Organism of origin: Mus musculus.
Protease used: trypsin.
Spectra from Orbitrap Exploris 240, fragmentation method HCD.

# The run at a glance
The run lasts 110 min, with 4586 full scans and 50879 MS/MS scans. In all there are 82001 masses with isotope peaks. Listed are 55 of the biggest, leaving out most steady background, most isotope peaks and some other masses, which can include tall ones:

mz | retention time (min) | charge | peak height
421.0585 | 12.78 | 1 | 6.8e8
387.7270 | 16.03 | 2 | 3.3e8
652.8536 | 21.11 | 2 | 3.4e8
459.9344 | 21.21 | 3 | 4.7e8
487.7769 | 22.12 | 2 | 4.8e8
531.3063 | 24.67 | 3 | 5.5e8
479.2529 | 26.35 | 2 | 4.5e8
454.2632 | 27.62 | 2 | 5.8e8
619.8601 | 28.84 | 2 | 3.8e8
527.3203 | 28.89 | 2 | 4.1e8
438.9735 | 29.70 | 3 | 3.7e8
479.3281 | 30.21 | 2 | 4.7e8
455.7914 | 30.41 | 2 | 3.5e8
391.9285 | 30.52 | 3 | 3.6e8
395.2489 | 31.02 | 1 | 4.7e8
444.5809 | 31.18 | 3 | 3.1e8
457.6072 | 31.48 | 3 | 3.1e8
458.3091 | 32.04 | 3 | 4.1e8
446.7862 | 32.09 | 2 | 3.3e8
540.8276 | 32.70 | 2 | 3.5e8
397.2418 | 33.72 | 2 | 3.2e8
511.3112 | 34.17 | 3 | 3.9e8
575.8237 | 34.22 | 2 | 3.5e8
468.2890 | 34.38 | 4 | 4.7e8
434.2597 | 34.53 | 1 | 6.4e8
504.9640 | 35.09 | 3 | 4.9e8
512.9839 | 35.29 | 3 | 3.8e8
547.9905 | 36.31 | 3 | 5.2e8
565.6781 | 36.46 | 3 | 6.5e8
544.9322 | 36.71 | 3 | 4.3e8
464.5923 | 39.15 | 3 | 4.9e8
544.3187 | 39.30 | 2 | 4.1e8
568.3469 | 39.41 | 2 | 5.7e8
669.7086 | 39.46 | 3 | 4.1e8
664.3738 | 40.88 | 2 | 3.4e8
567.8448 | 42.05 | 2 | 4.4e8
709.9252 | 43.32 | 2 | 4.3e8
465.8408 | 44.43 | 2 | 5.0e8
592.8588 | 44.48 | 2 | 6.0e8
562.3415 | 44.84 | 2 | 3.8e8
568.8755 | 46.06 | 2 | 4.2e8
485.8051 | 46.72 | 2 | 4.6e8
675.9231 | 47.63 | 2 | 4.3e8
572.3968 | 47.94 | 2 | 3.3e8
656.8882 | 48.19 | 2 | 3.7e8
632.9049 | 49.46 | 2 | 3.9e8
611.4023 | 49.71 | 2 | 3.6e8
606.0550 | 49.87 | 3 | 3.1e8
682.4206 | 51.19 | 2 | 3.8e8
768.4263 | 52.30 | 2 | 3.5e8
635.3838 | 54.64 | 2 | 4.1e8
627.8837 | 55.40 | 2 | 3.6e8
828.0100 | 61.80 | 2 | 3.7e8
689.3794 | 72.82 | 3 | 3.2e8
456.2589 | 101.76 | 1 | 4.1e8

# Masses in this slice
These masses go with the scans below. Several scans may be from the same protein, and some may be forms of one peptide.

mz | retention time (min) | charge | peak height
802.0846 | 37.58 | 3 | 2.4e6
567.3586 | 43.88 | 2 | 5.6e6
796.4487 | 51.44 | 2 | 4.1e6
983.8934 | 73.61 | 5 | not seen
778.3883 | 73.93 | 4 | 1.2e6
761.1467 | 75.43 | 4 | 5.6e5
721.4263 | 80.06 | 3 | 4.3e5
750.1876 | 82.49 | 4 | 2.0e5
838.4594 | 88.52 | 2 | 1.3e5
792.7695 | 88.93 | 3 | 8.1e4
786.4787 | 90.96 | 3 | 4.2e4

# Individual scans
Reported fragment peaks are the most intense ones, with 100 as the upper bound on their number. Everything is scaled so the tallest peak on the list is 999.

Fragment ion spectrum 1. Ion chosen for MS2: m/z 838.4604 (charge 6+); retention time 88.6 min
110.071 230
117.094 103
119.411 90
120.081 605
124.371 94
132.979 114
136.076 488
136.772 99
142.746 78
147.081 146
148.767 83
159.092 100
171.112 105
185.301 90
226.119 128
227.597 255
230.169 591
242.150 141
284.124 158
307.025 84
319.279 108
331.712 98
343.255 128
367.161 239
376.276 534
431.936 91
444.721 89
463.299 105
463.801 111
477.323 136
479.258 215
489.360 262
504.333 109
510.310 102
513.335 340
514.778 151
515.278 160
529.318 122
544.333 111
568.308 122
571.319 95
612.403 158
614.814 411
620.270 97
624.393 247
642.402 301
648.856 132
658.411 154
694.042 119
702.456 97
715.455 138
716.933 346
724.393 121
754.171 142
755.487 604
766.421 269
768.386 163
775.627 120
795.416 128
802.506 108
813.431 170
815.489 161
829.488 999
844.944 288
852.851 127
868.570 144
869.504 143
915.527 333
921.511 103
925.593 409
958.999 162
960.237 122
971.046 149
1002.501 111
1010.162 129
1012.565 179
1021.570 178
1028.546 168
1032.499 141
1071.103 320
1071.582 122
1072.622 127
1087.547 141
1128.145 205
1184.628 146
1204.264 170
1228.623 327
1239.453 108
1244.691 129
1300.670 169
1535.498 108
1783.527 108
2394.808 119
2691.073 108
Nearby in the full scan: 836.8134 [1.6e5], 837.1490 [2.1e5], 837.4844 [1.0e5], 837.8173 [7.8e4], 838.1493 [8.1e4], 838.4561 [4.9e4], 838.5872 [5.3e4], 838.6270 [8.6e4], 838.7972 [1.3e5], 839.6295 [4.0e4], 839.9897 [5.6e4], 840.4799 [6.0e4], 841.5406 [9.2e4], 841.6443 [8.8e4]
Fragment annotation:
* 376.276 = y1
* 513.335 = y2
* 612.403 = y3
* 869.504 = y5
* 1244.691 = y8
* 813.431 = y19³⁺
* 343.255 = b1
* 802.506 = b5
* 716.933 = b9²⁺
* 829.488 = b11²⁺
* 971.046 = b14²⁺
* 1021.570 = b15²⁺
* 1071.103 = b16²⁺
* 1012.565 = b15-H2O²⁺
* 284.124 = int(PGE)
* 544.333 = int(GK(+229.16)E)
* 110.071 = immonium H
* 120.081 = immonium F
* 136.076 = immonium Y
* 230.169 = intact tag
Best hit: (+229.16)-IIQFASGK(+229.16)EPQPGETVIYVAGAFDLFHIGHVDFLQEVHK(+229.16) with an M+1 precursor (90%)
Protein: Ethanolamine-phosphate cytidylyltransferase (Pcyt2, Q922E4)

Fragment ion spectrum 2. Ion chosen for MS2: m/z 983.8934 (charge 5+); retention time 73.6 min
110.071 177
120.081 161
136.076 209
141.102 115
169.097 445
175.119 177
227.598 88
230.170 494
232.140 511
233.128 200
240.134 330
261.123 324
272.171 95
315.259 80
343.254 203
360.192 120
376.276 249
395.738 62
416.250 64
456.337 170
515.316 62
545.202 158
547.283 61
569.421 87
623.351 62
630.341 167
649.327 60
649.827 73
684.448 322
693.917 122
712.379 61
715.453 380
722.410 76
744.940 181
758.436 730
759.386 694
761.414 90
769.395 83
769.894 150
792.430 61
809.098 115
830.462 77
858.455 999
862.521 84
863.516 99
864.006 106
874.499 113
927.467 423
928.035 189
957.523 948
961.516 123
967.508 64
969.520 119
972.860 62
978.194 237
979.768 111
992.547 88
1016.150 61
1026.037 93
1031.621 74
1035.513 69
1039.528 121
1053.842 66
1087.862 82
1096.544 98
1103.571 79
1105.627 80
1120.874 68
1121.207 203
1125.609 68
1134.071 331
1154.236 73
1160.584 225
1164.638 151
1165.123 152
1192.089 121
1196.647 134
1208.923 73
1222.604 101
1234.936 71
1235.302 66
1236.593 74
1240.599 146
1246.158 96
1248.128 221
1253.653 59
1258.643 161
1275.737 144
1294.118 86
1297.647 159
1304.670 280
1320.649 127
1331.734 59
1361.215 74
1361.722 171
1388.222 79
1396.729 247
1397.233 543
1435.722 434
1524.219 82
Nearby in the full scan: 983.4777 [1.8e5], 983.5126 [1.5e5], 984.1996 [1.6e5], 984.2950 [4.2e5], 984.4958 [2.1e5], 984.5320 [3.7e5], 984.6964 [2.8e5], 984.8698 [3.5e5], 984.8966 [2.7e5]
Fragment annotation:
* 175.119 = y1
* 232.140 = y2
* 547.283 = y5
* 761.414 = y7
* 874.499 = y8
* 1103.571 = y10
* 1160.584 = y11
* 1297.647 = y12
* 649.327 = y12²⁺
* 1294.118 = y20²⁺
* 1120.874 = y27³⁺
* 1240.599 = y30³⁺
* 416.250 = b1
* 515.316 = b2
* 630.341 = b3
* 759.386 = b4
* 858.455 = b5
* 957.523 = b6
* 1125.609 = b8
* 1196.647 = b9
* 830.462 = a5
* 240.134 = int(PAA)
* 360.192 = int(PYV)
* 769.395 = int(K(+229.16)HNC(+57.02))
* 110.071 = immonium H
* 120.081 = immonium F
* 136.076 = immonium Y
* 230.170 = intact tag
* 649.827 = y12²⁺ isotope
* 1121.207 = y27³⁺ isotope
Best hit: (+229.16)-WVDEVVPAAPYVTTLETLDK(+229.16)HNC(+57.02)DFC(+57.02)VHGNDITLTVDGR (99%)
Protein: Ethanolamine-phosphate cytidylyltransferase (Pcyt2, Q922E4)

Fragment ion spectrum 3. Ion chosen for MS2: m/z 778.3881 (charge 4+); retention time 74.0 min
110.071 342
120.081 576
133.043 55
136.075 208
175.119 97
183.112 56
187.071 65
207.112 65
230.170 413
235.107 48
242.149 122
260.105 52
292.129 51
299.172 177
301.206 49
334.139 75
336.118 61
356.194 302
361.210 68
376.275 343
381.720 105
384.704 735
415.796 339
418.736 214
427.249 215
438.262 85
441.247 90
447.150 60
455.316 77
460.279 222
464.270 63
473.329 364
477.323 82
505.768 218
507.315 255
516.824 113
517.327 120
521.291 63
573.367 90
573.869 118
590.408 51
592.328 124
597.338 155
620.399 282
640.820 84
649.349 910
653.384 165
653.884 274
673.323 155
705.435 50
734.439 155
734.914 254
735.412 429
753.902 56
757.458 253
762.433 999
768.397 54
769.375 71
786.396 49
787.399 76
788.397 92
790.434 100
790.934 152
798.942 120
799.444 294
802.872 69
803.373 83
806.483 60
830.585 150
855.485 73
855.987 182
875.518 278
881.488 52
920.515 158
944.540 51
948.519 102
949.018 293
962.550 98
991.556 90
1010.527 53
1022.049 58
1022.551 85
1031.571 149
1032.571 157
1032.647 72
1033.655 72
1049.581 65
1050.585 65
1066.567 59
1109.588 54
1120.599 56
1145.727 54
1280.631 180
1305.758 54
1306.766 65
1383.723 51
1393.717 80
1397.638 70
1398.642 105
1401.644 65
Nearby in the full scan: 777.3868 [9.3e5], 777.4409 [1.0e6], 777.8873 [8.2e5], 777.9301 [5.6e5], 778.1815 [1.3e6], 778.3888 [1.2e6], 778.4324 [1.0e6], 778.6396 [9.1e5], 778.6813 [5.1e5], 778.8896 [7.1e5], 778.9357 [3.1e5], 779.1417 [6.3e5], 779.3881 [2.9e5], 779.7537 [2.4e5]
Fragment annotation:
* 376.275 = y1
* 507.315 = y2
* 620.399 = y3
* 757.458 = y4
* 920.515 = y5
* 991.556 = y6
* 1120.599 = y7
* 1280.631 = y8
* 640.820 = y8²⁺
* 1393.717 = y9
* 753.902 = y10²⁺
* 361.210 = b1
* 460.279 = b2
* 597.338 = b3
* 299.172 = b3²⁺
* 356.194 = b4²⁺
* 768.397 = b5
* 384.704 = b5²⁺
* 881.488 = b6
* 441.247 = b6²⁺
* 1010.527 = b7
* 505.768 = b7²⁺
* 673.323 = b10²⁺
* 802.872 = b12²⁺
* 336.118 = int(YGD)
* 110.071 = immonium H
* 133.043 = immonium C(cam)
* 136.075 = immonium Y
* 230.170 = intact tag
* 803.373 = b12²⁺ isotope
Best hit: (+229.16)-MVHNGIEYGDMQLIC(+57.02)EAYHLMK(+229.16) (99%)
Protein: 6-phosphogluconate dehydrogenase, decarboxylating (Pgd, Q9DCD0)

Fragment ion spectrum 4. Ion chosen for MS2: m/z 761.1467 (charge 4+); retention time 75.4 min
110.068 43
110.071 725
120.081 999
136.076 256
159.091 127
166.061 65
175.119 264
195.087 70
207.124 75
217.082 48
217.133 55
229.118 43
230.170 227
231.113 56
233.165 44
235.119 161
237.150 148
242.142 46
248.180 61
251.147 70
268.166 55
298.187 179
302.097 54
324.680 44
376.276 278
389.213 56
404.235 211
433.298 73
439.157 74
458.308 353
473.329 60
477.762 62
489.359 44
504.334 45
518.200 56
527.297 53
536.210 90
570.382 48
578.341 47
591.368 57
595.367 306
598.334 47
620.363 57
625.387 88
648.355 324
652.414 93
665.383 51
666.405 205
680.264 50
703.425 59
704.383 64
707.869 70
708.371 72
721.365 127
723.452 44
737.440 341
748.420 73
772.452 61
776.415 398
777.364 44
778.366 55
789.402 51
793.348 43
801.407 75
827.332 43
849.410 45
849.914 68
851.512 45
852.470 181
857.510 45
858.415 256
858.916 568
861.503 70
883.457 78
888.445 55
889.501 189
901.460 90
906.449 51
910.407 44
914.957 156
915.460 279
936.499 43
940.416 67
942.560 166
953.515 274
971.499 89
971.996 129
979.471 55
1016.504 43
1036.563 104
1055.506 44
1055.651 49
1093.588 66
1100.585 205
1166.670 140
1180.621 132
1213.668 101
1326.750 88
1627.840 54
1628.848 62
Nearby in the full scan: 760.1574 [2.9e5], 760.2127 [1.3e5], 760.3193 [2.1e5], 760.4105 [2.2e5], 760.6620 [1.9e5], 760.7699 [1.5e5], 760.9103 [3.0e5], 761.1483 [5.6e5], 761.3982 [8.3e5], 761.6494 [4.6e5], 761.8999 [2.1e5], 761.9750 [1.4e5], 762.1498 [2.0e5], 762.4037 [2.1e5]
Fragment annotation:
* 175.119 = y1
* 458.308 = y4
* 595.367 = y5
* 298.187 = y5²⁺
* 666.405 = y6
* 737.440 = y7
* 852.470 = y8
* 953.515 = y9
* 1100.585 = y10
* 1213.668 = y11
* 1326.750 = y12
* 1627.840 = y15
* 404.235 = b2
* 648.355 = b4
* 776.415 = b5
* 889.501 = b6
* 1036.563 = b7
* 1093.588 = b8
* 1180.621 = b9
* 707.869 = b11²⁺
* 858.415 = b14²⁺
* 914.957 = b15²⁺
* 971.499 = b16²⁺
* 578.341 = y5-NH3
* 598.334 = y11-H2O²⁺
* 849.410 = b14-H2O²⁺
* 906.449 = b15-NH3²⁺
* 620.363 = a4
* 748.420 = a5
* 861.503 = a6
* 195.087 = int(HG)
* 207.124 = int(PH-CO)
* 217.082 = int(TD)
* 229.118 = int(DL)
* 235.119 = int(PH)
* 302.097 = int(GED)
* 439.157 = int(HGED)
* 536.210 = int(PHGED)
* 110.071 = immonium H
* 120.081 = immonium F
* 230.170 = intact tag
* 708.371 = b11²⁺ isotope
* 849.914 = b14-H2O²⁺ isotope
* 915.460 = b15²⁺ isotope
* 971.996 = b16²⁺ isotope
* 1628.848 = y15 isotope
Best hit: (+229.16)-SSPFQLFGSPHGEDLLFTDAAHGLLR (99%)
Protein: Inhibitor of carbonic anhydrase (Inhca, Q9DBD0)

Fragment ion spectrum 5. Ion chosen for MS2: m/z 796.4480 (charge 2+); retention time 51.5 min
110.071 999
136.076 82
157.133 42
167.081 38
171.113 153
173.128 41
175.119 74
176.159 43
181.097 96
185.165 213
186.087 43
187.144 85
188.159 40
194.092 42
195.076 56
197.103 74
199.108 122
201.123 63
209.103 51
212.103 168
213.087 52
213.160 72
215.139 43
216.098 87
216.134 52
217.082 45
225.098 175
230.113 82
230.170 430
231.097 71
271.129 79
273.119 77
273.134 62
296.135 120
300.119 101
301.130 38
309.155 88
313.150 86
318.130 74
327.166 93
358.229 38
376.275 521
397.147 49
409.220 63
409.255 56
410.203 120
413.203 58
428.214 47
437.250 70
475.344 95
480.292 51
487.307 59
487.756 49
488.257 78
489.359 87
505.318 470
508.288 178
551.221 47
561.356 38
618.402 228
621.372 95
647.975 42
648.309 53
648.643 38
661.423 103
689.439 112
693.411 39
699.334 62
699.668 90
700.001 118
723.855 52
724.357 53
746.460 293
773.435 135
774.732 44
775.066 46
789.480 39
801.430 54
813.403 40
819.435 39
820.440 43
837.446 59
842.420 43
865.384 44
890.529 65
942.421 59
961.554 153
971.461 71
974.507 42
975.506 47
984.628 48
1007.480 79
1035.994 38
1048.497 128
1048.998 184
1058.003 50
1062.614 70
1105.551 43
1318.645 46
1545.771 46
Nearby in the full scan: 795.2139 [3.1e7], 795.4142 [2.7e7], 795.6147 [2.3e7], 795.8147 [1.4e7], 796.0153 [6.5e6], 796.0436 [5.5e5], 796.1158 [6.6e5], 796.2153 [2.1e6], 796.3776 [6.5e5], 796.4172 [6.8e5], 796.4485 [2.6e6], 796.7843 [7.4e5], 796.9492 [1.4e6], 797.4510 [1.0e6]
Fragment annotation:
* 376.275 = y1
* 489.359 = y2
* 618.402 = y3
* 746.460 = y4
* 961.554 = y6
* 110.071 = immonium H
* 136.076 = immonium Y
* 230.170 = intact tag
Best hit: (+229.16)-HYTSQQELK(+229.16) (99%)
Protein: Disks large-associated protein 1 (Dlgap1, Q9D415)

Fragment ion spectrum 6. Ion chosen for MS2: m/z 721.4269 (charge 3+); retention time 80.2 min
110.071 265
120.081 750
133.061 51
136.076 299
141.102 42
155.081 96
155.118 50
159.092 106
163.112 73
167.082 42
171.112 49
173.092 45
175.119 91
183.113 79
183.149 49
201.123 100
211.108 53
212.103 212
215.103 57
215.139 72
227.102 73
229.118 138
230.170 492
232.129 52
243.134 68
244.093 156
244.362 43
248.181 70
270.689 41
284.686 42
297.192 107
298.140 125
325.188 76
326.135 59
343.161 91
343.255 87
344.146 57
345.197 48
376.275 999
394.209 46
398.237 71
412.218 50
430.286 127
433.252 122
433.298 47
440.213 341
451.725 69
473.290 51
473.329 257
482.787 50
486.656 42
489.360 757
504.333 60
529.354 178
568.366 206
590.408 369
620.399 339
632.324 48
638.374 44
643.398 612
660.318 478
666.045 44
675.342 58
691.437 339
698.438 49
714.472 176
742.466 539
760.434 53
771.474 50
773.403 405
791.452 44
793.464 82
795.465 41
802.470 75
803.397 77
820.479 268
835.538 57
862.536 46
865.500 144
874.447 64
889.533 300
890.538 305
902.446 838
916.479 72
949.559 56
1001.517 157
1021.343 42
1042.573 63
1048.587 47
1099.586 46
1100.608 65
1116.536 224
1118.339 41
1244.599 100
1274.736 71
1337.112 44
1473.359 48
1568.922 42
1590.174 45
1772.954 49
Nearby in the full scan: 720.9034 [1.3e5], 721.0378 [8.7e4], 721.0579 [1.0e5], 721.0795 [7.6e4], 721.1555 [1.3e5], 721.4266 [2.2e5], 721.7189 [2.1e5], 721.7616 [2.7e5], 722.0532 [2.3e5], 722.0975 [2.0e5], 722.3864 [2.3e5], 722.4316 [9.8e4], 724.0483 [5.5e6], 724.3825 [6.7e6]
Fragment annotation:
* 376.275 = y1
* 489.360 = y2
* 590.408 = y3
* 949.559 = y6
* 760.434 = y12²⁺
* 430.286 = b2
* 529.354 = b3
* 643.398 = b4
* 742.466 = b5
* 889.533 = b6
* 714.472 = a5
* 212.103 = int(PGG)
* 325.188 = int(PGGL)
* 343.161 = int(GGLD)
* 440.213 = int(PGGLD)
* 120.081 = immonium F
* 230.170 = intact tag
* 890.538 = b6 isotope
Best hit: (+229.16)-TVVNVFPGGLDLMTLK(+229.16) (99%)
Protein: Platelet-activating factor acetylhydrolase 2, cytoplasmic (Pafah2, Q8VDG7)
Apparently also in the isolation window: (+229.16)-DWEIEVDQVEAMIK(+229.16) (3+), giving y3 620.399, b3 660.318, y4 691.437, b4 773.403, y5 820.479, b5 902.446, b6 1001.517, b7 1116.536, b8 1244.599

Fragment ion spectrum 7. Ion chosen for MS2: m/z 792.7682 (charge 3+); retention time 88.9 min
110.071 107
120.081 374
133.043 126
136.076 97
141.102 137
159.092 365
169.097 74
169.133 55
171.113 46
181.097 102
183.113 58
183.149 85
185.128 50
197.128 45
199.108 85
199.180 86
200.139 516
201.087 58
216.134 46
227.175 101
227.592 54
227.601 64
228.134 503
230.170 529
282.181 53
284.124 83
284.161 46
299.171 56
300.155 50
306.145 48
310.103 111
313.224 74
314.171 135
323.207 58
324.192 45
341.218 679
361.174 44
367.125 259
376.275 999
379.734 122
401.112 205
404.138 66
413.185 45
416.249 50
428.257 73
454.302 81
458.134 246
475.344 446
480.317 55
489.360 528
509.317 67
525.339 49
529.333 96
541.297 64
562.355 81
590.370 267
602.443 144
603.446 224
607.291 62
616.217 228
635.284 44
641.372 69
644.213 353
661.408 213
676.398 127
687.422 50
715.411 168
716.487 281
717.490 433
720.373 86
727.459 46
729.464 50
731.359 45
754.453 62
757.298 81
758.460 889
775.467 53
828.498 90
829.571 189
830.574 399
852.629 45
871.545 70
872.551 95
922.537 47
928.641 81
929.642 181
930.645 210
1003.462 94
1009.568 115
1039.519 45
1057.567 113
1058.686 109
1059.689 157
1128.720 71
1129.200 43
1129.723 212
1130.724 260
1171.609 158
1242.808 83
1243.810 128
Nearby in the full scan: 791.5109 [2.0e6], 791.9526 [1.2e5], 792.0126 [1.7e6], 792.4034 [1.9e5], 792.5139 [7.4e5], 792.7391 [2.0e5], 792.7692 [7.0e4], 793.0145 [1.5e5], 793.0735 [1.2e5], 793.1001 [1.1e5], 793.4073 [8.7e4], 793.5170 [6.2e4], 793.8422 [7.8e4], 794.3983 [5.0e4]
Fragment annotation:
* 376.275 = y1
* 562.355 = y2
* 676.398 = y3
* 775.467 = y4
* 922.537 = y5
* 1009.568 = y6
* 416.249 = b1
* 529.333 = b2
* 715.411 = b3
* 828.498 = b4
* 1057.567 = b6
* 1171.609 = b7
* 687.422 = a3
* 120.081 = immonium F
* 159.092 = immonium W
* 230.170 = intact tag
Best hit: (+229.16)-WLWLNDNPVSFVNWK(+229.16) (99%)
Protein: Macrophage mannose receptor 1 (Mrc1, Q61830)

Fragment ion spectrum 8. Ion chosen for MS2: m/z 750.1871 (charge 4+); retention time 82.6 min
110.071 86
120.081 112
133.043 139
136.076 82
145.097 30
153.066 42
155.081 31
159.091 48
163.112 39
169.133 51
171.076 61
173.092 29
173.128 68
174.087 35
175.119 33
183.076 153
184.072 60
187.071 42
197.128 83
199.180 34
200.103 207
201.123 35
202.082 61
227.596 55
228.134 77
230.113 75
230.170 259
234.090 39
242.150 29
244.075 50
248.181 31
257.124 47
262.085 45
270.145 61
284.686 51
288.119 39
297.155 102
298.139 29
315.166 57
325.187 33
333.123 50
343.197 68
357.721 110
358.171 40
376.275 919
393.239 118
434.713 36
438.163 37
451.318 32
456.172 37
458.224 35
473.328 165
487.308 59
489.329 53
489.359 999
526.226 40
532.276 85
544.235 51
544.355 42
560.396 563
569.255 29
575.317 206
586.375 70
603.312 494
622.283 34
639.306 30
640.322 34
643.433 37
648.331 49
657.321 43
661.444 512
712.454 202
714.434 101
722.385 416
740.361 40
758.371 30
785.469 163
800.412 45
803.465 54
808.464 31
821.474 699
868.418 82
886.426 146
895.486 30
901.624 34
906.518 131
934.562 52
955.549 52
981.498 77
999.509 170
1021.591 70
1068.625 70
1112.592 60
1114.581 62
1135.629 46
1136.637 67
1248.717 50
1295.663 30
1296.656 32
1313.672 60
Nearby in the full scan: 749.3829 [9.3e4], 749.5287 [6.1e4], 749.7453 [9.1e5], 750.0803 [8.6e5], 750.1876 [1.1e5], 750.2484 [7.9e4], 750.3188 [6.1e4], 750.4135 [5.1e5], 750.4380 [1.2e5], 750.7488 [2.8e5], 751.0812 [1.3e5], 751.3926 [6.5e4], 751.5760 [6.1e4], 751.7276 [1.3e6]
Fragment annotation:
* 376.275 = y1
* 473.328 = y2
* 901.624 = y4
* 451.318 = y4²⁺
* 544.355 = y5²⁺
* 808.464 = y9²⁺
* 906.518 = y11²⁺
* 487.308 = b3
* 586.375 = b4
* 714.434 = b5
* 785.469 = b6
* 1068.625 = b9-H2O
* 120.081 = immonium F
* 136.076 = immonium Y
* 159.091 = immonium W
* 230.170 = intact tag
Best hit: (+229.16)-GVTVQALSTVPVMFSYWAK(+229.16)PK(+229.16) with an M+1 precursor (99%)
Protein: 2-amino-3-carboxymuconate-6-semialdehyde decarboxylase (Acmsd, Q8R519)

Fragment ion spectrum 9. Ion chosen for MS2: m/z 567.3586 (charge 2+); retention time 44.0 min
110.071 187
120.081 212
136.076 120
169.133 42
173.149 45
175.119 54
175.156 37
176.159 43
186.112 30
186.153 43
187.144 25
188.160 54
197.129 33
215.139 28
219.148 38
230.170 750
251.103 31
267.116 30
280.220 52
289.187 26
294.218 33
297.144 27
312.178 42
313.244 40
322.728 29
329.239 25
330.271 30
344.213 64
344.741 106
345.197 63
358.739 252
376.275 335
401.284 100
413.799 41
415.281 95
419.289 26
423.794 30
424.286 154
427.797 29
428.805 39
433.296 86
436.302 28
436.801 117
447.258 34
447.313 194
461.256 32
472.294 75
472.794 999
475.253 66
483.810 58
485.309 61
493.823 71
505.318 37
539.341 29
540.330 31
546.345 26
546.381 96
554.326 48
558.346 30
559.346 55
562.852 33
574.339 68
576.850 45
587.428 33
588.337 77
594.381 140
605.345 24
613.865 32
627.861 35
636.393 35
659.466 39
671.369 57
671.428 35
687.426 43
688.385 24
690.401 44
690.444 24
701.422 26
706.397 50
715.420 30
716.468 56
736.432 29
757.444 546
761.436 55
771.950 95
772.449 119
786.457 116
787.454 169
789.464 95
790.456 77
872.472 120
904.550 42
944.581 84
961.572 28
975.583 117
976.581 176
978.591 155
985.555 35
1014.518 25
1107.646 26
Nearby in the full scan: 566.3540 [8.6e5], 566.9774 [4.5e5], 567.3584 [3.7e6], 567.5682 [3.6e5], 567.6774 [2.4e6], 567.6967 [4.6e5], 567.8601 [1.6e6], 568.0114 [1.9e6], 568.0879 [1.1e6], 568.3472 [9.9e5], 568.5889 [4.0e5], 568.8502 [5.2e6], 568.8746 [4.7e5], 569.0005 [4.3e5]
Fragment annotation:
* 376.275 = y1
* 433.296 = y2
* 546.381 = y3
* 659.466 = y4
* 215.139 = b2
* 475.253 = b4
* 588.337 = b5
* 701.422 = b6
* 197.129 = b2-H2O
* 187.144 = a2
* 447.258 = a4
* 136.076 = immonium Y
* 230.170 = intact tag
Best hit: TLYPIIGK(+229.16) (30%); or (+229.16)-MLGGLGK(+229.16) (25%); or other (45%)
More than one sequence is compatible with the scan.
Protein: ATP-binding cassette sub-family D member 2 (Abcd2, Q61285), if the peptide is right

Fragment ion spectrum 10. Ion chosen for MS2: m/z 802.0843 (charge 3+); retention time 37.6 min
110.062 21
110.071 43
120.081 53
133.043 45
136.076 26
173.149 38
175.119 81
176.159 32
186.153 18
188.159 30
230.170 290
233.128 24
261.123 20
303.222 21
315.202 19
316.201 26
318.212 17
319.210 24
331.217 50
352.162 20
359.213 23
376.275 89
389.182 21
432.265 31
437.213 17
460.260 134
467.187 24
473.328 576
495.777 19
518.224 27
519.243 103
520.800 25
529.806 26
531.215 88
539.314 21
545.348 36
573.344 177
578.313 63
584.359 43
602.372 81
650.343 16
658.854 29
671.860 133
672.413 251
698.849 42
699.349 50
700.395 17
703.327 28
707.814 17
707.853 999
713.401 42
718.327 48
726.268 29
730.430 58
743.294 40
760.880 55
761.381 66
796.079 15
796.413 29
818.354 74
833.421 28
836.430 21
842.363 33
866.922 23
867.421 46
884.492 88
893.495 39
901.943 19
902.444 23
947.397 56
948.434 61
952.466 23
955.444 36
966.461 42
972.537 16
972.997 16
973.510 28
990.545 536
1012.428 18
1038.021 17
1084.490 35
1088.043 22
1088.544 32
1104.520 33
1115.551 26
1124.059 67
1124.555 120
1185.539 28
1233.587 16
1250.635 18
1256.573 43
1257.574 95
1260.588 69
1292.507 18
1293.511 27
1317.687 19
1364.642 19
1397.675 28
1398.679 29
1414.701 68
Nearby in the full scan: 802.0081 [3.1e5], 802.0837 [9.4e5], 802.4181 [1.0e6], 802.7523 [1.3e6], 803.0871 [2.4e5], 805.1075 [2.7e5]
Fragment annotation:
* 376.275 = y1
* 473.328 = y2
* 602.372 = y3
* 730.430 = y4
* 893.495 = y5
* 990.545 = y6
* 495.777 = y6²⁺
* 1364.642 = y10
* 760.880 = y11²⁺
* 866.922 = y13²⁺
* 972.997 = y15²⁺
* 331.217 = b1
* 460.260 = b2
* 573.344 = b3
* 672.413 = b4
* 884.492 = b6
* 520.800 = b7²⁺
* 578.313 = b8²⁺
* 650.343 = b10²⁺
* 1414.701 = b11
* 707.853 = b11²⁺
* 901.943 = b14²⁺
* 966.461 = b15²⁺
* 584.359 = y3-H2O
* 713.401 = y4-NH3
* 972.537 = y6-H2O
* 973.510 = y6-NH3
* 1088.544 = y7-NH3
* 1397.675 = b11-NH3
* 698.849 = b11-H2O²⁺
* 303.222 = a1
* 432.265 = a2
* 545.348 = a3
* 796.079 = p-H2O³⁺
* 796.413 = p-NH3³⁺
* 233.128 = int(PY-CO)
* 261.123 = int(PY)
* 389.182 = int(PYQ)
* 518.224 = int(PYQE)
* 136.076 = immonium Y
* 230.170 = intact tag
* 699.349 = b11-H2O²⁺ isotope
* 761.381 = y11²⁺ isotope
* 867.421 = y13²⁺ isotope
* 902.444 = b14²⁺ isotope
* 1398.679 = b11-NH3 isotope
Best hit: (+229.16)-TEIVPDRDGSDPYQEPK(+229.16) (99%)
Protein: Ethanolamine-phosphate cytidylyltransferase (Pcyt2, Q922E4)

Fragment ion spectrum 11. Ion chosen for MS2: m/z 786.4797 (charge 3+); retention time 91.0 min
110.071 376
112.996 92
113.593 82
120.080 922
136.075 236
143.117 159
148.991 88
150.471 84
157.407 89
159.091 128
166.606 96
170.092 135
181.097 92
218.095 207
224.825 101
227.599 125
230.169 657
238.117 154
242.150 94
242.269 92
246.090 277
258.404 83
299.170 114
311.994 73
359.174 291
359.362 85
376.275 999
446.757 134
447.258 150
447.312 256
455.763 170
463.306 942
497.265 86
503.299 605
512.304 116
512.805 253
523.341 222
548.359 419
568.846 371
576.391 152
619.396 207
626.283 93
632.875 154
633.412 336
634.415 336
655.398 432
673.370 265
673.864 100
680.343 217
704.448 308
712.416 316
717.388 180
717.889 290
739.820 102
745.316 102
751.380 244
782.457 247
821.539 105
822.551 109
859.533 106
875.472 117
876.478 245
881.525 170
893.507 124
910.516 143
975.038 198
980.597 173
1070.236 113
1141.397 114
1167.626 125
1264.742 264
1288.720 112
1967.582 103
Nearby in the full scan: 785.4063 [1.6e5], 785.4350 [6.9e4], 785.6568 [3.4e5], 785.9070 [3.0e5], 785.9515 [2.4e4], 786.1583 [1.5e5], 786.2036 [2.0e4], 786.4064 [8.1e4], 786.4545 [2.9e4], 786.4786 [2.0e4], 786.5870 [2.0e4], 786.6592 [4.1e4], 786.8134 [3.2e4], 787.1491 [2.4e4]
Fragment annotation:
* 376.275 = y1
* 447.312 = y2
* 548.359 = y3
* 619.396 = y4
* 782.457 = y5
* 881.525 = y6
* 980.597 = y7
* 655.398 = b5
* 712.416 = b6
* 910.516 = b8
* 1264.742 = b12
* 242.150 = int(LAG)
* 136.075 = immonium Y
* 230.169 = intact tag
Best hit: (+229.16)-GASPIGPTLLAGLVVYATAK(+229.16) (99%)
Protein: ATP-binding cassette sub-family D member 2 (Abcd2, Q61285)

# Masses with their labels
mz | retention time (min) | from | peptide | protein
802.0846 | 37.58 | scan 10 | (+229.16)-TEIVPDRDGSDPYQEPK(+229.16) | Pcyt2
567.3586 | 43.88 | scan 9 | TLYPIIGK(+229.16) (only a guess) | Abcd2, if the peptide is right
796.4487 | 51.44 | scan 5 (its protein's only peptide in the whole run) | (+229.16)-HYTSQQELK(+229.16) | Dlgap1 (rests on one peptide)
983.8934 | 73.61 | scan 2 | (+229.16)-WVDEVVPAAPYVTTLETLDK(+229.16)HNC(+57.02)DFC(+57.02)VHGNDITLTVDGR | Pcyt2
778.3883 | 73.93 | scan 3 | (+229.16)-MVHNGIEYGDMQLIC(+57.02)EAYHLMK(+229.16) | Pgd
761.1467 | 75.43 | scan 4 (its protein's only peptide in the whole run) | (+229.16)-SSPFQLFGSPHGEDLLFTDAAHGLLR | Inhca (rests on one peptide)
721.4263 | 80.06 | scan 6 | (+229.16)-TVVNVFPGGLDLMTLK(+229.16) | Pafah2
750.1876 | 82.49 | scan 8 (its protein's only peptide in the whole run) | (+229.16)-GVTVQALSTVPVMFSYWAK(+229.16)PK(+229.16) with an M+1 precursor | Acmsd (rests on one peptide)
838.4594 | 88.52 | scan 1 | (+229.16)-IIQFASGK(+229.16)EPQPGETVIYVAGAFDLFHIGHVDFLQEVHK(+229.16) with an M+1 precursor | Pcyt2
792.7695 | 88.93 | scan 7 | (+229.16)-WLWLNDNPVSFVNWK(+229.16) | Mrc1
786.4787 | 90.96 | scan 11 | (+229.16)-GASPIGPTLLAGLVVYATAK(+229.16) | Abcd2

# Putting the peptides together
- Scans 1, 2 and 10: 3 peptides of Ethanolamine-phosphate cytidylyltransferase (Pcyt2, Q922E4). These scans cover residues 85-123, 218-256 and 328-344 of its 404 residues.